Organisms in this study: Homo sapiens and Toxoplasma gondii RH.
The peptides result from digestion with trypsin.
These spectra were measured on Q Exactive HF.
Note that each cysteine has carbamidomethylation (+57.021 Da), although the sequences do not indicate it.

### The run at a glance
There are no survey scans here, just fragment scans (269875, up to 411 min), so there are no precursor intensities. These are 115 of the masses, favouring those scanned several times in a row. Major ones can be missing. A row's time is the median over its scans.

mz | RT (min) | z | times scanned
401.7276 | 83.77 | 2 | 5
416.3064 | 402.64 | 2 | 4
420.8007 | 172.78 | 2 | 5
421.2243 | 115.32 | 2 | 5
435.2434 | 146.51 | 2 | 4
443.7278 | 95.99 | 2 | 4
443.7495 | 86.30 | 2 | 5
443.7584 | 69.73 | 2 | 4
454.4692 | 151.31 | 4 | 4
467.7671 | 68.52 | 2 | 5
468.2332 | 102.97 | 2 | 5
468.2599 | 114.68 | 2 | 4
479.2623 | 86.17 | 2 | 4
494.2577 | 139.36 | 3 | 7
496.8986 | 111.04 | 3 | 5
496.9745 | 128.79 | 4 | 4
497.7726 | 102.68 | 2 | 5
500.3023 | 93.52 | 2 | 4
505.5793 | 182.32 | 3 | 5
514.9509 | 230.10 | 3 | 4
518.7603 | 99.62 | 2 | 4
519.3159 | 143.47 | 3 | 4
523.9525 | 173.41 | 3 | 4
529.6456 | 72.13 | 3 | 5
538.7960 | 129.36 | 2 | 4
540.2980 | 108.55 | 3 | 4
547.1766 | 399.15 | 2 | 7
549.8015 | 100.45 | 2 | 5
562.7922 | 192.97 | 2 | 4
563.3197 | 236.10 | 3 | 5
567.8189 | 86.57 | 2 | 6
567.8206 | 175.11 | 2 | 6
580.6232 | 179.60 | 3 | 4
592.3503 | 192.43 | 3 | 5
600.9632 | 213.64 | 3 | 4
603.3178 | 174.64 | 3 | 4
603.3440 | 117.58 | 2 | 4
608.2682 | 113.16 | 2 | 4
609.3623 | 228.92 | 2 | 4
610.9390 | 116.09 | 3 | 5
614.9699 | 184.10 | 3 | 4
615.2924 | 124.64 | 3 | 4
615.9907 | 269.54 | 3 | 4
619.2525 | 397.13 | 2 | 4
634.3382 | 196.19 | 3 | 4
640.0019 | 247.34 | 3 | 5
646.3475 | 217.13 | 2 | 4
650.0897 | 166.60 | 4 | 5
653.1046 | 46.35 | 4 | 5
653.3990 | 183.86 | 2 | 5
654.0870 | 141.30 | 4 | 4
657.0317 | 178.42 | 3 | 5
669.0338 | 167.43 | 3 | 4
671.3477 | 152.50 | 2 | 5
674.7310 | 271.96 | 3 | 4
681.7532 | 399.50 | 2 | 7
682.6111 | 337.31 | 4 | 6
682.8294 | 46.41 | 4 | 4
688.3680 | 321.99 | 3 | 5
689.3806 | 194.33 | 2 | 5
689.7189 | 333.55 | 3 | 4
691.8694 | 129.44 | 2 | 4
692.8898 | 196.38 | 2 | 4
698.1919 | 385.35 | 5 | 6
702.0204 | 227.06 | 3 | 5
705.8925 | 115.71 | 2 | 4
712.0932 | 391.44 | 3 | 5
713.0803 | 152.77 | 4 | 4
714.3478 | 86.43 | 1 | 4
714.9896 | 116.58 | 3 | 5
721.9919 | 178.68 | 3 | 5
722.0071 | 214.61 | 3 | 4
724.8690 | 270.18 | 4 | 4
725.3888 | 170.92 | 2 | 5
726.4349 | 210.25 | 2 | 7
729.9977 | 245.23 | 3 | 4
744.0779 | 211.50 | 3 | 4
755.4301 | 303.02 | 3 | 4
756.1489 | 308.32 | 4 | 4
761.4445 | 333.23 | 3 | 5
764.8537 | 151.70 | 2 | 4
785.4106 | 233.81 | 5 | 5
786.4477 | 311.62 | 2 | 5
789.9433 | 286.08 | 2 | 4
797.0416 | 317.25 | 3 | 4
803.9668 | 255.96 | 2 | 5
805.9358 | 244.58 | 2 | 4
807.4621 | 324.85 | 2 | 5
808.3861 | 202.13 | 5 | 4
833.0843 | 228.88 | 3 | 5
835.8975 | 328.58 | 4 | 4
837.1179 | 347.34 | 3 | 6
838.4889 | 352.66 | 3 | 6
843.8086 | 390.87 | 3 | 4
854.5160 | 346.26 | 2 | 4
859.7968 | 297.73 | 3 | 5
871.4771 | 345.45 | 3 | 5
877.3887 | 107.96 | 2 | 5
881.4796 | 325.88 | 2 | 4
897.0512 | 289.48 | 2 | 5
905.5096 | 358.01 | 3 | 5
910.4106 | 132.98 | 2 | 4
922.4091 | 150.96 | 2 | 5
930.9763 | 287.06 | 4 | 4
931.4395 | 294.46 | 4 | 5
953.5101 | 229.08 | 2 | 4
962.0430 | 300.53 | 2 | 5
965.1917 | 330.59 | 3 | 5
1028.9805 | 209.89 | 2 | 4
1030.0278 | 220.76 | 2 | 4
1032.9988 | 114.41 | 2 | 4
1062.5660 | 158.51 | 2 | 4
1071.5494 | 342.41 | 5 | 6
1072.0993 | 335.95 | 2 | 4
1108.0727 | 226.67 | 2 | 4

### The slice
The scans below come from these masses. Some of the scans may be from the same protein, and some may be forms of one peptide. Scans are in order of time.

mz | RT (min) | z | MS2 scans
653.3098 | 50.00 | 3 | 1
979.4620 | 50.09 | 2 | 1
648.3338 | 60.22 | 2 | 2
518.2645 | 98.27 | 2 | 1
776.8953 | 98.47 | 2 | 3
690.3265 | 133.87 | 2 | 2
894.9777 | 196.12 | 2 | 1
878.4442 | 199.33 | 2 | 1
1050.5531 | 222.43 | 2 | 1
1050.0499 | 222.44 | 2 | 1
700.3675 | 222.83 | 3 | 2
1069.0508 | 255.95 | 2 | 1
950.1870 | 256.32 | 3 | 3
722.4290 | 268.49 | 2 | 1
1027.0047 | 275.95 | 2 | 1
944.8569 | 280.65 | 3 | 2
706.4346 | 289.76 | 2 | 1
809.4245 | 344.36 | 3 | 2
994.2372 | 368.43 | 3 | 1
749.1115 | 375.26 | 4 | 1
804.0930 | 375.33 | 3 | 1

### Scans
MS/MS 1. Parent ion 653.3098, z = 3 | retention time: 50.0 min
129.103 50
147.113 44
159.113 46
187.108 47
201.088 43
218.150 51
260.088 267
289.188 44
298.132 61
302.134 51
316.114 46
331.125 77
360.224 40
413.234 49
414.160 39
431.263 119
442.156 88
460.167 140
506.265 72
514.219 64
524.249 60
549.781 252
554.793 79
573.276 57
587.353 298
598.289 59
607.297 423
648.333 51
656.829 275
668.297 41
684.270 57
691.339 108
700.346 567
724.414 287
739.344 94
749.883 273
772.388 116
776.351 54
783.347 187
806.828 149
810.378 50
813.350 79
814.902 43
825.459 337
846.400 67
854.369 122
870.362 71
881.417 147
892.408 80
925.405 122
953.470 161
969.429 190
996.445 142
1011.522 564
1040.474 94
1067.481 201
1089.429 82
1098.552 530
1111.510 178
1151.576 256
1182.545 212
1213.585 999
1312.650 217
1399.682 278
Identified fragments: 147.113: y1 +K | 218.150: y2 +A | 289.188: y3 +A | 360.224: y4 +A | 431.263: y5 +A | 587.353: y7 +GV | 724.414: y8 +H | 825.459: y9 +T | 413.234: y9 2+ | 1011.522: y11 +GE | 506.265: y11 2+ | 1098.552: y12 +S | 549.781: y12 2+ | 1213.585: y13 +D | 607.297: y13 2+ | 1312.650: y14 +V | 656.829: y14 2+ | 1399.682: y15 +S | 700.346: y15 2+ | 749.883: y16 2+ +V | 260.088: b3 +SGD | 331.125: b4 +A | 460.167: b5 +E | 129.103: y1-H2O | 598.289: y13-H2O 2+ | 691.339: y15-H2O 2+ | 442.156: b5-H2O | 159.113: int. VS-CO | 187.108: int. VS | 201.088: int. AE | 302.134: int. SVD | 316.114: int. DAE
ID: SGDAEVSVDSGETHGVAAAAK
Estimated probability: 99%
Could also be: none close

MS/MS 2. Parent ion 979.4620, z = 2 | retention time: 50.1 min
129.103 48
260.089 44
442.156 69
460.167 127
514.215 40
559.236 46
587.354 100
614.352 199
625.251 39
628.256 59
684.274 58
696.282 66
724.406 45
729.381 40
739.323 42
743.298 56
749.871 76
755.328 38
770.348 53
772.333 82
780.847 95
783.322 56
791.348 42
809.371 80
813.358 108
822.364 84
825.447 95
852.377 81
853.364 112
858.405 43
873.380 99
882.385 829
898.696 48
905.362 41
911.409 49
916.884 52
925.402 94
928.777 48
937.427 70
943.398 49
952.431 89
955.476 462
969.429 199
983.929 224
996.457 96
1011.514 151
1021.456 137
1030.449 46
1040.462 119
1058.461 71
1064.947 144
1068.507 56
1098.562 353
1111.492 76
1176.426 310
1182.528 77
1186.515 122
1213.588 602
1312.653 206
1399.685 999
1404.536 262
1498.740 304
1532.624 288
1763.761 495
Same neutral mass as scan 1, in a different charge state and at about the same time. Recurring here: scan 1's y8, y9, y11, y12, y13, y14, y15 and y16 2+.
Identified fragments: 587.354: y7 | 724.406: y8 +H | 825.447: y9 +T | 1011.514: y11 +GE | 1098.562: y12 +S | 1213.588: y13 +D | 1312.653: y14 +V | 1399.685: y15 +S | 1498.740: y16 +V | 749.871: y16 2+ | 260.089: b3 +SGD | 460.167: b5 +AE | 559.236: b6 +V | 129.103: y1-H2O | 442.156: b5-H2O | 628.256: b7-H2O | 755.328: b16-H2O 2+
ID: SGDAEVSVDSGETHGVAAAAK
Estimated probability: 99%
Could also be: none close

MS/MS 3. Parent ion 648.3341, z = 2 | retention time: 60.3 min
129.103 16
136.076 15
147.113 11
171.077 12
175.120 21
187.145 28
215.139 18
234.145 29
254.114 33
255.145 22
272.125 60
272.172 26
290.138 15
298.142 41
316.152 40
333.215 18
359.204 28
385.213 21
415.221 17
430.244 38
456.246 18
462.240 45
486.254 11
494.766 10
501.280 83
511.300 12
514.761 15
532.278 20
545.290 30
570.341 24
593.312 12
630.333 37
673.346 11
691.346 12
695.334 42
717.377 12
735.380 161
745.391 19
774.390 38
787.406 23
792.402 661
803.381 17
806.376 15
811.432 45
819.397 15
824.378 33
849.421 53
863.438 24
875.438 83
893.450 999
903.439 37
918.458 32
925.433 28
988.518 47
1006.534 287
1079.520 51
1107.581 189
Identified fragments: 175.120: y1 +R | 272.172: y2 +P | 359.204: y3 +S | 430.244: y4 +A | 501.280: y5 +A | 735.380: y7 +SF | 792.402: y8 +G | 893.450: y9 +T | 1006.534: y10 +L | 1107.581: y11 +T | 290.138: b3 +TST | 255.145: y2-NH3 | 630.333: y6-H2O | 717.377: y7-H2O | 774.390: y8-H2O | 875.438: y9-H2O | 988.518: y10-H2O | 494.766: y10-H2O 2+ | 545.290: y11-H2O 2+ | 171.077: b2-H2O | 272.125: b3-H2O | 385.213: b4-H2O | 486.254: b5-H2O | 187.145: int. TL-CO | 215.139: int. TL
ID: TSTLTGSFAASPR
Estimated probability: 99%
Could also be: none close

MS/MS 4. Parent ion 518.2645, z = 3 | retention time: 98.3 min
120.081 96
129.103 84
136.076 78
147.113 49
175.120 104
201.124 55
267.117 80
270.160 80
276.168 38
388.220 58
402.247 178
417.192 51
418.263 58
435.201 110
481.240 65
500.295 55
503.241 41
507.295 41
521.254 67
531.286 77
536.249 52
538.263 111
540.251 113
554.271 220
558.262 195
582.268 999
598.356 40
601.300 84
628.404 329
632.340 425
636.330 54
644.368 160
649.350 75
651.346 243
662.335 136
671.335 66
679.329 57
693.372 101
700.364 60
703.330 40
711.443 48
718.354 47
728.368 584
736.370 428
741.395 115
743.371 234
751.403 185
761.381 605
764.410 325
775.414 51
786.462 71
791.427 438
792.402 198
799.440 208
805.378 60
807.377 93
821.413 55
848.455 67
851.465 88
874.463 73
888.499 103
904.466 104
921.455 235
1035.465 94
Identified fragments: 175.120: y1 +R | 402.247: y4 +VGA | 531.286: y5 +E | 632.340: y6 +T | 761.381: y7 +E | 874.463: y8 +I | 435.201: b3 +RDY | 582.268: b4 +F | 679.329: b5 +P | 792.402: b6 +I | 921.455: b7 +E | 743.371: y7-H2O | 417.192: b3-H2O | 503.241: b8-NH3 2+ | 554.271: a4 | 764.410: a6 | 120.081: imm. F | 136.076: imm. Y
ID: RDYFPIETEVGAR
Estimated probability: 99%
Could also be: none close

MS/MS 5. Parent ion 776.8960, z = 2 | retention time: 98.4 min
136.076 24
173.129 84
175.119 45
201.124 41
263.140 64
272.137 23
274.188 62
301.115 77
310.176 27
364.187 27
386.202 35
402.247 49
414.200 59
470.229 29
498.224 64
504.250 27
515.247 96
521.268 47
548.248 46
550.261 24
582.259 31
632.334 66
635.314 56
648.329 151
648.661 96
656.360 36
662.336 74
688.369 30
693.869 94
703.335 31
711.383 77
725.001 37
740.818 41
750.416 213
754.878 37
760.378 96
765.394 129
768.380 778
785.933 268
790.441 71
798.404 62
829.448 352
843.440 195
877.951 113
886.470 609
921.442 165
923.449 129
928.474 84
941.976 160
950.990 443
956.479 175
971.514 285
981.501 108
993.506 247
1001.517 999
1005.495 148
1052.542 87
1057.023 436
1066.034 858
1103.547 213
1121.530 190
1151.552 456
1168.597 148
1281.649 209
The same neutral mass as scan 4, at another charge and at about the same time. The peaks in common include that scan's b4, b7, y1, y4 and y6.
Identified fragments: 175.119: y1 +R | 402.247: y4 +VGA | 632.334: y6 +TE | 971.514: y9 +PIE | 1281.649: y11 +YF | 272.137: b2 +RD | 582.259: b4 +YF | 921.442: b7 +PIE | 1151.552: b9 +TE | 768.380: parent-NH3 2+ | 136.076: imm. Y
ID: RDYFPIETEVGAR
Estimated probability: 90%
Could also be: none close

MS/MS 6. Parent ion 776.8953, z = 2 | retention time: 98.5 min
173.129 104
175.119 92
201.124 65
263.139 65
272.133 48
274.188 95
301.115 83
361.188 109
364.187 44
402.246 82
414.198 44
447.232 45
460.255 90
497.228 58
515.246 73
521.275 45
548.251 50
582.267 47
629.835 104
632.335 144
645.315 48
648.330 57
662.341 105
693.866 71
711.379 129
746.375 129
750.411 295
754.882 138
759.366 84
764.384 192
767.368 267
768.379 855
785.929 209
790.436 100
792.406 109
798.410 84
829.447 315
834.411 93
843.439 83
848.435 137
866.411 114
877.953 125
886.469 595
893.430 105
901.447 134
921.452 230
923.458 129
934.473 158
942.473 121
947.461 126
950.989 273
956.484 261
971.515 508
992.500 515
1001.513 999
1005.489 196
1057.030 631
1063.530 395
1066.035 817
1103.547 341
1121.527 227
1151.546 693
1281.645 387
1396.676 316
The same precursor as scan 5 and at about the same time. Shared peaks include scan 5's b4, b7, b9, y1, y4, y6, y9 and y11.
Identified fragments: 175.119: y1 +R | 402.246: y4 +VGA | 632.335: y6 +TE | 971.515: y9 +PIE | 1281.645: y11 +YF | 1396.676: y12 +D | 272.133: b2 +RD | 582.267: b4 +YF | 792.406: b6 +PI | 921.452: b7 +E | 1151.546: b9 +TE | 645.315: b11-H2O 2+ | 768.379: parent-NH3 2+ | 521.275: int. YFPI
ID: RDYFPIETEVGAR
Estimated probability: 99%
Could also be: none close

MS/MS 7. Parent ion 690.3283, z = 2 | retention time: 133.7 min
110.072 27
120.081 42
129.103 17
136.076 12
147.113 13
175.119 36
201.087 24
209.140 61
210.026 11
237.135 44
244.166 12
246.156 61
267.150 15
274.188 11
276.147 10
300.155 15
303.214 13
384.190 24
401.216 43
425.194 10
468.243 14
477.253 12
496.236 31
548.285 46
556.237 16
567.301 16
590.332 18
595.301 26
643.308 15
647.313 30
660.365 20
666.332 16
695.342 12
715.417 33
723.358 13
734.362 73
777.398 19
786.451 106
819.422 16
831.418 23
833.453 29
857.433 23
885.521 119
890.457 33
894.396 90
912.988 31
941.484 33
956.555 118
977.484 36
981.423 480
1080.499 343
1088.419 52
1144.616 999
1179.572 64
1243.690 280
Identified fragments: 175.119: y1 +R | 401.216: y3 +PE | 548.285: y4 +F | 734.362: y5 +W | 894.396: y6 +C | 981.423: y7 +S | 1080.499: y8 +V | 1179.572: y9 +V | 201.087: b2 +EA | 300.155: b3 +V | 384.190: y3-NH3 | 468.243: b5-H2O | 120.081: imm. F
ID: EAVVSCWFPER
Estimated probability: 99%
Could also be: none close
Probable co-eluting peptide: HVGMAVAGLLADAR, 2+, precursor 690.88. Ions: 237.135: b2 | 246.156: y2 | 425.194: b4 | 496.236: b5 | 595.301: b6 | 715.417: y7 | 723.358: b8 | 786.451: y8 | 885.521: y9 | 956.555: y10 | 1144.616: y12 | 1243.690: y13

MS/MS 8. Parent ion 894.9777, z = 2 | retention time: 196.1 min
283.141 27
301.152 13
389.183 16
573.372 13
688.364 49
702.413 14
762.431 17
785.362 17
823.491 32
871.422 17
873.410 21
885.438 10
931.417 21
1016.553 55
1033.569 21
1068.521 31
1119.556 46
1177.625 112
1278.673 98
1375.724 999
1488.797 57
Identified fragments: 573.372: y5 | 702.413: y6 +E | 1033.569: y8 +W[Dioxidation]L | 1177.625: y10 +GS | 1278.673: y11 +T | 1375.724: y12 +P | 688.364: y12 2+ | 1488.797: y13 +L | 301.152: b3 +ATQ | 1016.553: y8-NH3 | 283.141: b3-H2O
ID: ATQLPTGSW[Dioxidation]LEVSVLR
Estimated probability: 40%
Could also be: none close

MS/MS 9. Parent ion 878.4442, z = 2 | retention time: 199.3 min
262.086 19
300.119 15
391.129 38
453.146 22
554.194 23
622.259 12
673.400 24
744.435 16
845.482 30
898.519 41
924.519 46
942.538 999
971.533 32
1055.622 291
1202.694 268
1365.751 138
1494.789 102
Identified fragments: 673.400: y6 | 744.435: y7 +A | 845.482: y8 +T | 942.538: y9 +P | 1055.622: y10 +L | 1202.694: y11 +F | 1365.751: y12 +Y | 1494.789: y13 +E | 262.086: b2 +TC | 391.129: b3 +E | 554.194: b4 +Y | 924.519: y9-H2O | 453.146: int. CEY
ID: TCEYFLPTAGNLLTR
Estimated probability: 99%
Could also be: none close

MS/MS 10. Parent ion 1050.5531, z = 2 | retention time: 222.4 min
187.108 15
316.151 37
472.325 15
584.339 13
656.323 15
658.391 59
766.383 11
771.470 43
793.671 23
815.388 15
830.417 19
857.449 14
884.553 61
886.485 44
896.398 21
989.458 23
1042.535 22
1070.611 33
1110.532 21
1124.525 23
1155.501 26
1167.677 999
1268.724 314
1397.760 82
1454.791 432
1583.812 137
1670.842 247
Identified fragments: 472.325: y4 | 658.391: y6 +GE | 771.470: y7 +I | 884.553: y8 +L | 1070.611: y10 +GE | 1167.677: y11 +P | 584.339: y11 2+ | 1268.724: y12 +T | 1397.760: y13 +E | 1454.791: y14 +G | 1583.812: y15 +E | 1670.842: y16 +S | 187.108: b2 +SV | 316.151: b3 +E
ID: SVELSEGETPGELIGEVVVR via the M+1 peak
Estimated probability: 99%
Could also be: none close

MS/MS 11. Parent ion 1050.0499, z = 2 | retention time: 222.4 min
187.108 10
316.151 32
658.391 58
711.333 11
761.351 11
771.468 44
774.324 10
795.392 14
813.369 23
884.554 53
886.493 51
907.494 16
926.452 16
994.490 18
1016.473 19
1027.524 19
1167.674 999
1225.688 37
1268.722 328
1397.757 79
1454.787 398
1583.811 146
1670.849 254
Identified fragments: 658.391: y6 | 771.468: y7 +I | 884.554: y8 +L | 1167.674: y11 +PGE | 1268.722: y12 +T | 1397.757: y13 +E | 1454.787: y14 +G | 1583.811: y15 +E | 1670.849: y16 +S | 187.108: b2 +SV | 316.151: b3 +E | 813.369: b8-H2O
ID: SVELSEGETPGELIGEVVVR
Estimated probability: 99%
Could also be: none close

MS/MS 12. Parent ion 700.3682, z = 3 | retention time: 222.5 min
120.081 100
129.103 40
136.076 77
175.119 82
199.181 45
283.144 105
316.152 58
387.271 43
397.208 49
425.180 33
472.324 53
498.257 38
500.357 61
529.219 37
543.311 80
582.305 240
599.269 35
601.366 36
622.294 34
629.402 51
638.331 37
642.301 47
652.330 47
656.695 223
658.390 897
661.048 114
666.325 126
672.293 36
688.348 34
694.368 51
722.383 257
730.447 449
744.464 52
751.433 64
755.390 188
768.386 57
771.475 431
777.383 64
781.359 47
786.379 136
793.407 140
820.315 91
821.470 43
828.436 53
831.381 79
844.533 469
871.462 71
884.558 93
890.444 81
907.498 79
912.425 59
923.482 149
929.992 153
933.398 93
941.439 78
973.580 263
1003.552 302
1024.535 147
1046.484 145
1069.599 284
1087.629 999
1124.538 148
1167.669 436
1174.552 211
Same neutral mass as scan 11, in a different charge state and at about the same time. Recurring here: scan 11's b3, y6, y7, y8 and y11.
Identified fragments: 175.119: y1 +R | 472.324: y4 +VVV | 601.366: y5 +E | 658.390: y6 +G | 771.475: y7 +I | 884.558: y8 +L | 1167.669: y11 +PGE | 638.331: y18 3+ | 316.152: b3 +SVE | 831.381: b8 | 498.257: b5-H2O | 694.368: parent-H2O 3+ | 397.208: int. PGEL
ID: SVELSEGETPGELIGEVVVR
Estimated probability: 90%
Could also be: none close

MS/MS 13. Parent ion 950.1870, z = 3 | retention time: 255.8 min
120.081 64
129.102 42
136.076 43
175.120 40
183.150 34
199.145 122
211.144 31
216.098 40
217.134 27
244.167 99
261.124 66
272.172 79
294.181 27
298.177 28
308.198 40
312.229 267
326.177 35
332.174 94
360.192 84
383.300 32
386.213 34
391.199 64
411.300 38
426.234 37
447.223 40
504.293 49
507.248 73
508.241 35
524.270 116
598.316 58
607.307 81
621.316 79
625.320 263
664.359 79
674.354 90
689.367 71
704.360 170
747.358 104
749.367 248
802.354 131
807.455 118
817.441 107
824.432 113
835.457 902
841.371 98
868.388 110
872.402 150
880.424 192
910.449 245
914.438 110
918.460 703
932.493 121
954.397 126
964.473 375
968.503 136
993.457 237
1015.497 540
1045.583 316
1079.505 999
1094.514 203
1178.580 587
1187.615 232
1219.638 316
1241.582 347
Identified fragments: 244.167: y2 +PK | 391.199: y3 +M[Oxidation] | 504.293: y4 +L | 689.367: y6 +NA | 964.473: y9 +TSS | 1079.505: y10 +D | 1178.580: y11 +V | 1219.638: y23 2+ | 199.145: b2 +VV | 312.229: b3 +L | 411.300: b4 +V | 129.102: y1-H2O | 383.300: a4 | 294.181: int. VPP | 298.177: int. PLS | 308.198: int. PPL | 426.234: int. PISQ | 524.270: int. PPLSE | 625.320: int. PPLSET
ID: VVLVPPLSETPLPISQVDTSSNALM[Oxidation]PK
Estimated probability: 90%
Could also be: none close

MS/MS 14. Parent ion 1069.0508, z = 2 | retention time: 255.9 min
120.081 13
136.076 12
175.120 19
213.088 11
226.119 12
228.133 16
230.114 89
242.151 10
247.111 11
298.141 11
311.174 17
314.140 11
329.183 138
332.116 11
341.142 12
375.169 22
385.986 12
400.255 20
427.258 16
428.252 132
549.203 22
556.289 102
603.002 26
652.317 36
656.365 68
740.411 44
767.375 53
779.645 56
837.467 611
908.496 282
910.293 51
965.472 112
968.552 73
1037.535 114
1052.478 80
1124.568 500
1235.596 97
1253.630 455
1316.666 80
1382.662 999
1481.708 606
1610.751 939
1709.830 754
Identified fragments: 175.120: y1 +R | 556.289: y4 +SFF | 740.411: y6 +AL | 837.467: y7 +P | 908.496: y8 +A | 1037.535: y9 +E | 1124.568: y10 +S | 1253.630: y11 +E | 1382.662: y12 +E | 1481.708: y13 +V | 1610.751: y14 +E | 1709.830: y15 +V | 230.114: b2 +TQ | 329.183: b3 +V | 428.252: b4 +V | 656.365: b6 +VE | 1235.596: y11-H2O | 213.088: b2-NH3 | 311.174: b3-H2O | 400.255: a4 | 228.133: int. QV | 298.141: int. EAP | 427.258: int. VVVE | 120.081: imm. F
ID: TQVVVEVEESEAPALSFFR
Estimated probability: 99%
Could also be: none close

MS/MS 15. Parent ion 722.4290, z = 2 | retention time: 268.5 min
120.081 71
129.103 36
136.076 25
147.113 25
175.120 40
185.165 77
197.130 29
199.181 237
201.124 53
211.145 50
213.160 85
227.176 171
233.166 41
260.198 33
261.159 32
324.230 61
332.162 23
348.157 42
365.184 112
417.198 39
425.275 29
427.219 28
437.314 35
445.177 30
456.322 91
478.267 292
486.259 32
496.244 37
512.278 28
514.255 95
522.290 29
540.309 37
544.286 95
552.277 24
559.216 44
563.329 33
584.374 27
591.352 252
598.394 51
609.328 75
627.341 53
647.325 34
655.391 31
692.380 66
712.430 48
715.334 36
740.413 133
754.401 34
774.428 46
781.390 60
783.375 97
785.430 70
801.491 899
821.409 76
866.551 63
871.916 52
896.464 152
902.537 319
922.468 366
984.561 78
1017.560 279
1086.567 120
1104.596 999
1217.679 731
Identified fragments: 147.113: y1 +K | 365.184: y2 +W[Dioxidation] | 478.267: y3 +L | 591.352: y4 +I | 801.491: y6 +PL | 902.537: y7 +T | 1017.560: y8 +D | 1104.596: y9 +S | 1217.679: y10 +L | 227.176: b2 +LL | 740.413: b7 | 129.103: y1-H2O | 348.157: y2-NH3 | 544.286: y9-NH3 2+ | 199.181: a2 | 712.430: a7 | 201.124: int. LS | 211.145: int. PL | 324.230: int. PLI | 332.162: int. LW[Dioxidation] | 417.198: int. LSDT | 425.275: int. TPLI | 427.219: int. DTPL | 437.314: int. PLIL
ID: LLLSDTPLILW[Dioxidation]K
Estimated probability: 90%
Could also be: none close

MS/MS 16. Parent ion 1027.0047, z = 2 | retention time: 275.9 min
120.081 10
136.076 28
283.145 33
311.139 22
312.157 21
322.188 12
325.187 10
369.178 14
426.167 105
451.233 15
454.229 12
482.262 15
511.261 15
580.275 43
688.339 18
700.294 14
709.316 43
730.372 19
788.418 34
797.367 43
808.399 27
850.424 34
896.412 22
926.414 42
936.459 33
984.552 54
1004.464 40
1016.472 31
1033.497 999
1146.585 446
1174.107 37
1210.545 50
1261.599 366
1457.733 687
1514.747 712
Identified fragments: 322.188: y2 +FR | 451.233: y3 +E | 580.275: y4 +E | 709.316: y5 +E | 1033.497: y8 +PQV | 1146.585: y9 +L | 1261.599: y10 +D | 1457.733: y12 +PV | 1514.747: y13 +G | 311.139: b2 +YF | 426.167: b3 +D | 1016.472: y8-NH3 | 283.145: a2 | 312.157: int. PVD | 325.187: int. PQV | 369.178: int. GPVD | 454.229: int. DLPQ | 120.081: imm. F | 136.076: imm. Y
ID: YFDLGPVDLPQVEEEFR
Estimated probability: 99%
Could also be: none close

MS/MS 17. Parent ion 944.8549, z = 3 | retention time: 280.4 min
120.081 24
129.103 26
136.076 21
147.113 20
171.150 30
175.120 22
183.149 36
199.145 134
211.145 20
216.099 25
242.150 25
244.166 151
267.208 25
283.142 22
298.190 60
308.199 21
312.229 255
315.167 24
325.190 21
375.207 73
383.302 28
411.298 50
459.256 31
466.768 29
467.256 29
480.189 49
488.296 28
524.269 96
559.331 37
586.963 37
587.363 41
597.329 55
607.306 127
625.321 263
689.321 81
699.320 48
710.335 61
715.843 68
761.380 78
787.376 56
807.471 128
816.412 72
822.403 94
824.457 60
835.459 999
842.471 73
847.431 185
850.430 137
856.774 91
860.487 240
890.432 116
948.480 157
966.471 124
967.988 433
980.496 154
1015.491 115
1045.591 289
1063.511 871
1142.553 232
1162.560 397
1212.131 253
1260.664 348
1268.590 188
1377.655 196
Against scan 13, the neutral mass is about 16.00 Da lighter. Shared peaks include scan 13's b2, b3, b4 and y2. Shifted by that mass: that scan's y3 to 375.207, y4 to 488.296, y9 to 948.480, y10 to 1063.511.
Identified fragments: 147.113: y1 +K | 244.166: y2 +P | 375.207: y3 +M | 488.296: y4 +L | 559.331: y5 +A | 847.431: y8 +SSN | 948.480: y9 +T | 1063.511: y10 +D | 1377.655: y13 +SQV | 199.145: b2 +VV | 312.229: b3 +L | 411.298: b4 +V | 129.103: y1-H2O | 171.150: a2 | 383.302: a4 | 308.199: int. PPL | 315.167: int. SQV | 524.269: int. PPLSE | 625.321: int. PPLSET
ID: VVLVPPLSETPLPISQVDTSSNALMPK
Estimated probability: 99%
Could also be: none close

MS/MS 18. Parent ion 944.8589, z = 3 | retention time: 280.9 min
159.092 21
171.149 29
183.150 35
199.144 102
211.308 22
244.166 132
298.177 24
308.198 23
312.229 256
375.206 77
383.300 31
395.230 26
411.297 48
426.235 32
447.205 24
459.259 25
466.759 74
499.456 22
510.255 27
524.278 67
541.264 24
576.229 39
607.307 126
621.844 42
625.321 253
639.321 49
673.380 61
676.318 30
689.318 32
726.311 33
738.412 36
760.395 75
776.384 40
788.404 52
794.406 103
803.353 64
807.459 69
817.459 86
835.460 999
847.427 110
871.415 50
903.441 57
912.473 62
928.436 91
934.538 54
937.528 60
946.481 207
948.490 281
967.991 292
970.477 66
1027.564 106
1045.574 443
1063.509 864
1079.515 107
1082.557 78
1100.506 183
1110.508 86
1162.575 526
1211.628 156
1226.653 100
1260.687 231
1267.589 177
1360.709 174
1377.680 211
The same precursor as scan 17. Recurring here: scan 17's b3, b4, y2, y3, y8, y9, y10 and y13.
Identified fragments: 244.166: y2 +PK | 375.206: y3 +M | 673.380: y6 +NAL | 760.395: y7 +S | 847.427: y8 +S | 948.490: y9 +T | 1063.509: y10 +D | 1162.575: y11 +V | 1377.680: y13 +SQ | 794.406: y15 2+ +PI | 1211.628: y23 2+ | 199.144: b2 +VV | 312.229: b3 +L | 411.297: b4 +V | 171.149: a2 | 383.300: a4 | 298.177: int. PLS | 308.198: int. PPL | 395.230: int. PPLS | 426.235: int. PISQ | 625.321: int. PPLSET
ID: VVLVPPLSETPLPISQVDTSSNALMPK
Estimated probability: 99%
Could also be: none close

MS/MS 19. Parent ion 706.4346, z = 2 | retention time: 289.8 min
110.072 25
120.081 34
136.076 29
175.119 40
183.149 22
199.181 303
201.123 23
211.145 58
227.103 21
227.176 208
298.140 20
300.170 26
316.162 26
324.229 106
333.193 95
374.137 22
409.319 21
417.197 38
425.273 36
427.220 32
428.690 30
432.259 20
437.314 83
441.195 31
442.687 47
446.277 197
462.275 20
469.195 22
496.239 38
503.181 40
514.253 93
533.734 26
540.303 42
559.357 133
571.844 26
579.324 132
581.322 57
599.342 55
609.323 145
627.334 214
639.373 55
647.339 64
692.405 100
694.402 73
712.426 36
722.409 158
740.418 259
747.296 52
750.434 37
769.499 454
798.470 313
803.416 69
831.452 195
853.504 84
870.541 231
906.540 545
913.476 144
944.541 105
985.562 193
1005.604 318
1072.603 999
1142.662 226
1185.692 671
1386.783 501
Against scan 15, this peptide measures about 31.99 Da lighter. Recurring here: scan 15's b2 and b7. Moved by the same mass: scan 15's y2 to 333.193, y3 to 446.277, y4 to 559.357, y6 to 769.499, y7 to 870.541.
Identified fragments: 333.193: y2 +WK | 446.277: y3 +L | 559.357: y4 +I | 769.499: y6 +PL | 870.541: y7 +T | 985.562: y8 +D | 1072.603: y9 +S | 1185.692: y10 +L | 227.176: b2 +LL | 740.418: b7 | 853.504: b8 +L | 316.162: y2-NH3 | 722.409: b7-H2O | 199.181: a2 | 712.426: a7 | 183.149: int. PL-CO | 201.123: int. LS | 211.145: int. PL | 300.170: int. LW | 324.229: int. PLI | 417.197: int. LSDT | 425.273: int. TPLI | 427.220: int. DTPL | 437.314: int. PLIL
ID: LLLSDTPLILWK
Estimated probability: 99%
Could also be: none close

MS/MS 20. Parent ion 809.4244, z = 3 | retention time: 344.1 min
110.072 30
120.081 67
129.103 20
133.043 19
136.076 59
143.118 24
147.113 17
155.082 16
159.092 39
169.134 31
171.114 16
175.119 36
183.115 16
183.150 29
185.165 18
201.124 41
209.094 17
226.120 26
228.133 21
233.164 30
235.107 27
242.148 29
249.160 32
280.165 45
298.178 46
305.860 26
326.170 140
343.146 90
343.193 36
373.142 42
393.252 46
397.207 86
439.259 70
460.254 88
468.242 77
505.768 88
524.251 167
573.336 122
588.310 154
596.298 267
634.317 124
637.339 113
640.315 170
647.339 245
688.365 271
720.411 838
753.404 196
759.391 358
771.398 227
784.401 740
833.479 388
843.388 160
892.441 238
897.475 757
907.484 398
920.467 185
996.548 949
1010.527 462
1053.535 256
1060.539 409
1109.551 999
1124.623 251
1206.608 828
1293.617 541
Identified fragments: 175.119: y1 +R | 524.251: y4 +TTM[Oxidation] | 637.339: y5 +L | 784.401: y6 +F | 897.475: y7 +I | 1060.539: y8 +Y | 201.124: b2 +LS | 771.398: b7 | 460.254: y4-CH4SO | 573.336: y5-CH4SO | 996.548: y8-CH4SO | 183.115: b2-H2O | 343.146: b3-H2O | 640.315: b6-H2O | 753.404: b7-H2O | 280.165: int. PVT-H2O | 298.178: int. PVT | 326.170: int. PLD | 397.207: int. PLDA | 468.242: int. PLDAA | 120.081: imm. F | 133.043: imm. C(cam) | 136.076: imm. Y
ID: LSCPVTLPLDAAQYIFLTTM[Oxidation]R
Estimated probability: 90%
Could also be: none close

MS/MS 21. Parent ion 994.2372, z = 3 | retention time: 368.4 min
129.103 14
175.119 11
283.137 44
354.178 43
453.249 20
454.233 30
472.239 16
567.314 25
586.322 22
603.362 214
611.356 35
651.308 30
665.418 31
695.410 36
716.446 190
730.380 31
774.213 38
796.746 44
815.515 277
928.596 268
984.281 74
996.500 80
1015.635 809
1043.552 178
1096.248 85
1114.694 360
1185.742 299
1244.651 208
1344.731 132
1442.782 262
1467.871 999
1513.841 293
Identified fragments: 175.119: y1 +R | 603.362: y5 | 716.446: y6 +L | 815.515: y7 +V | 928.596: y8 +L | 1015.635: y9 +S | 1114.694: y10 +V | 1185.742: y11 +A | 1467.871: y14 +PGQ | 1244.651: b11 | 1442.782: b13 +VV | 1513.841: b14 +A | 354.178: int. APGQ | 453.249: int. PGQAV | 454.233: int. PDLQ | 567.314: int. PDLQL | 730.380: int. PDLQLY
ID: ALKPDLQLYSDVVAPGQAVSLVLPALFR
Estimated probability: 90%
Could also be: none close

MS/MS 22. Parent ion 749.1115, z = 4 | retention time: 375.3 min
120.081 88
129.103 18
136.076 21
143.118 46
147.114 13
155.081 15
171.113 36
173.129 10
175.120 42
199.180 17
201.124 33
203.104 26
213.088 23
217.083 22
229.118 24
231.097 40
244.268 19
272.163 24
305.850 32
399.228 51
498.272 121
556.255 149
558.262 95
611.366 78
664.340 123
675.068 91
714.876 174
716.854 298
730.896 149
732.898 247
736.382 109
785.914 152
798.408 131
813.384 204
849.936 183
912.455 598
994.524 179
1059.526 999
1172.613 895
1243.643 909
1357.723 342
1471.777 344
Identified fragments: 175.120: y1 +R | 556.255: y4 +HED | 813.384: y6 +EK | 912.455: y7 +V | 1059.526: y8 +F | 1172.613: y9 +L | 1243.643: y10 +A | 1471.777: y12 +DL | 736.382: y12 2+ | 785.914: y13 2+ +V | 849.936: y15 2+ +GA | 171.113: b2 +AV | 272.163: b3 +T | 143.118: a2 | 173.129: int. VT-CO | 201.124: int. VT | 203.104: int. TE-CO | 213.088: int. TE-H2O | 217.083: int. TD | 229.118: int. DL | 231.097: int. TE | 399.228: int. AVDL | 120.081: imm. F
ID: AVTEEAMEAFTDGAVDLALFVEKHEDR
Estimated probability: 90%
Could also be: none close

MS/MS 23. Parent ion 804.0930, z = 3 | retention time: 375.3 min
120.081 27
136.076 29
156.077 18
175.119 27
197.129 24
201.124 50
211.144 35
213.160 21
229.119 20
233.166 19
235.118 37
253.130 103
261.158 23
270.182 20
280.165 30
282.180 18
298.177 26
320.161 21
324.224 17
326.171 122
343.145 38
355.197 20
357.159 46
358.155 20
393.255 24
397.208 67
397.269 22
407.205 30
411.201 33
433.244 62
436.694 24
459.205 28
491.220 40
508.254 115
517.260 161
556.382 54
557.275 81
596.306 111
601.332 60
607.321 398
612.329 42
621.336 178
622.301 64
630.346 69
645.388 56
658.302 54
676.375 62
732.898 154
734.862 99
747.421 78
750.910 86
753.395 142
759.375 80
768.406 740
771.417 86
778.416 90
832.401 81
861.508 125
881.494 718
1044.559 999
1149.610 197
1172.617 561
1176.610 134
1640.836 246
Against scan 20, this peptide measures about 15.99 Da lighter. Shared peaks include scan 20's b2 and y1. Moved by the same mass: that scan's y4 to 508.254, y5 to 621.336, y6 to 768.406, y7 to 881.494, y8 to 1044.559.
Identified fragments: 175.119: y1 +R | 407.205: y3 +TM | 508.254: y4 +T | 621.336: y5 +L | 768.406: y6 +F | 881.494: y7 +I | 1044.559: y8 +Y | 1172.617: y9 +Q | 201.124: b2 +LS | 557.275: b5 +CPV | 771.417: b7 +TL | 343.145: b3-H2O | 753.395: b7-H2O | 1149.610: b11-H2O | 197.129: int. PV | 211.144: int. LP | 229.119: int. LD | 233.166: int. IF-CO | 261.158: int. IF | 280.165: int. PVT-H2O | 298.177: int. PVT | 326.171: int. PLD | 357.159: int. CPV | 397.208: int. PLDA | 596.306: int. PLDAAQ | 120.081: imm. F | 136.076: imm. Y
ID: LSCPVTLPLDAAQYIFLTTMR
Estimated probability: 99%
Could also be: none close

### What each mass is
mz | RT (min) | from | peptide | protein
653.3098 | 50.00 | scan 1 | SGDAEVSVDSGETHGVAAAAK | Bacterial alpha-2-macroglobulin MG10 domain-containing protein (B9QNR2)
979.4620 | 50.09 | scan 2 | SGDAEVSVDSGETHGVAAAAK | Bacterial alpha-2-macroglobulin MG10 domain-containing protein (B9QNR2)
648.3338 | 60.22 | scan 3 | TSTLTGSFAASPR | Bacterial alpha-2-macroglobulin MG10 domain-containing protein (B9QNR2)
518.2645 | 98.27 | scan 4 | RDYFPIETEVGAR | Bacterial alpha-2-macroglobulin MG10 domain-containing protein (B9QNR2)
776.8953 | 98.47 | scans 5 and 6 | RDYFPIETEVGAR | Bacterial alpha-2-macroglobulin MG10 domain-containing protein (B9QNR2)
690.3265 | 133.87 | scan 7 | EAVVSCWFPER | Bacterial alpha-2-macroglobulin MG10 domain-containing protein (B9QNR2)
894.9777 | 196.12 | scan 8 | ATQLPTGSW[Dioxidation]LEVSVLR (only a guess) | Bacterial alpha-2-macroglobulin MG10 domain-containing protein (B9QNR2), if the peptide is right
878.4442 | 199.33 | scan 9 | TCEYFLPTAGNLLTR | Bacterial alpha-2-macroglobulin MG10 domain-containing protein (B9QNR2)
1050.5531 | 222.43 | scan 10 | SVELSEGETPGELIGEVVVR via the M+1 peak | Bacterial alpha-2-macroglobulin MG10 domain-containing protein (B9QNR2)
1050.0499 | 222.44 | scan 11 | SVELSEGETPGELIGEVVVR | Bacterial alpha-2-macroglobulin MG10 domain-containing protein (B9QNR2)
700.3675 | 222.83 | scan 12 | SVELSEGETPGELIGEVVVR | Bacterial alpha-2-macroglobulin MG10 domain-containing protein (B9QNR2)
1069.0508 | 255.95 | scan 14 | TQVVVEVEESEAPALSFFR | Bacterial alpha-2-macroglobulin MG10 domain-containing protein (B9QNR2)
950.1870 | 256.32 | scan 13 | VVLVPPLSETPLPISQVDTSSNALM[Oxidation]PK | Bacterial alpha-2-macroglobulin MG10 domain-containing protein (B9QNR2)
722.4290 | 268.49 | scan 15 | LLLSDTPLILW[Dioxidation]K | Bacterial alpha-2-macroglobulin MG10 domain-containing protein (B9QNR2)
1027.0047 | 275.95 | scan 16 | YFDLGPVDLPQVEEEFR | Bacterial alpha-2-macroglobulin MG10 domain-containing protein (B9QNR2)
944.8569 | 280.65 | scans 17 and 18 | VVLVPPLSETPLPISQVDTSSNALMPK | Bacterial alpha-2-macroglobulin MG10 domain-containing protein (B9QNR2)
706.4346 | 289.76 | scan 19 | LLLSDTPLILWK | Bacterial alpha-2-macroglobulin MG10 domain-containing protein (B9QNR2)
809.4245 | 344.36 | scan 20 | LSCPVTLPLDAAQYIFLTTM[Oxidation]R | Bacterial alpha-2-macroglobulin MG10 domain-containing protein (B9QNR2)
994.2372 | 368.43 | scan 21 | ALKPDLQLYSDVVAPGQAVSLVLPALFR | Bacterial alpha-2-macroglobulin MG10 domain-containing protein (B9QNR2)
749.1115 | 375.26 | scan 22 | AVTEEAMEAFTDGAVDLALFVEKHEDR | Bacterial alpha-2-macroglobulin MG10 domain-containing protein (B9QNR2)
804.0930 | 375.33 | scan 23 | LSCPVTLPLDAAQYIFLTTMR | Bacterial alpha-2-macroglobulin MG10 domain-containing protein (B9QNR2)

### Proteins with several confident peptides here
- Scans 1, 2, 3, 4, 5, 6, 7, 9, 10, 11, 12, 13, 14, 15, 16, 17, 18, 19, 20, 21, 22 and 23: 13 peptides of Bacterial alpha-2-macroglobulin MG10 domain-containing protein (BN1205_038390, B9QNR2, Toxoplasma gondii). These scans cover residues 1453-1479, 1493-1513, 1521-1563, 1637-1676, 1773-1789, 1866-1878, 1919-1971, 1983-2001 and 2064-2074 of its 3029 residues. Scan 8 may belong here too.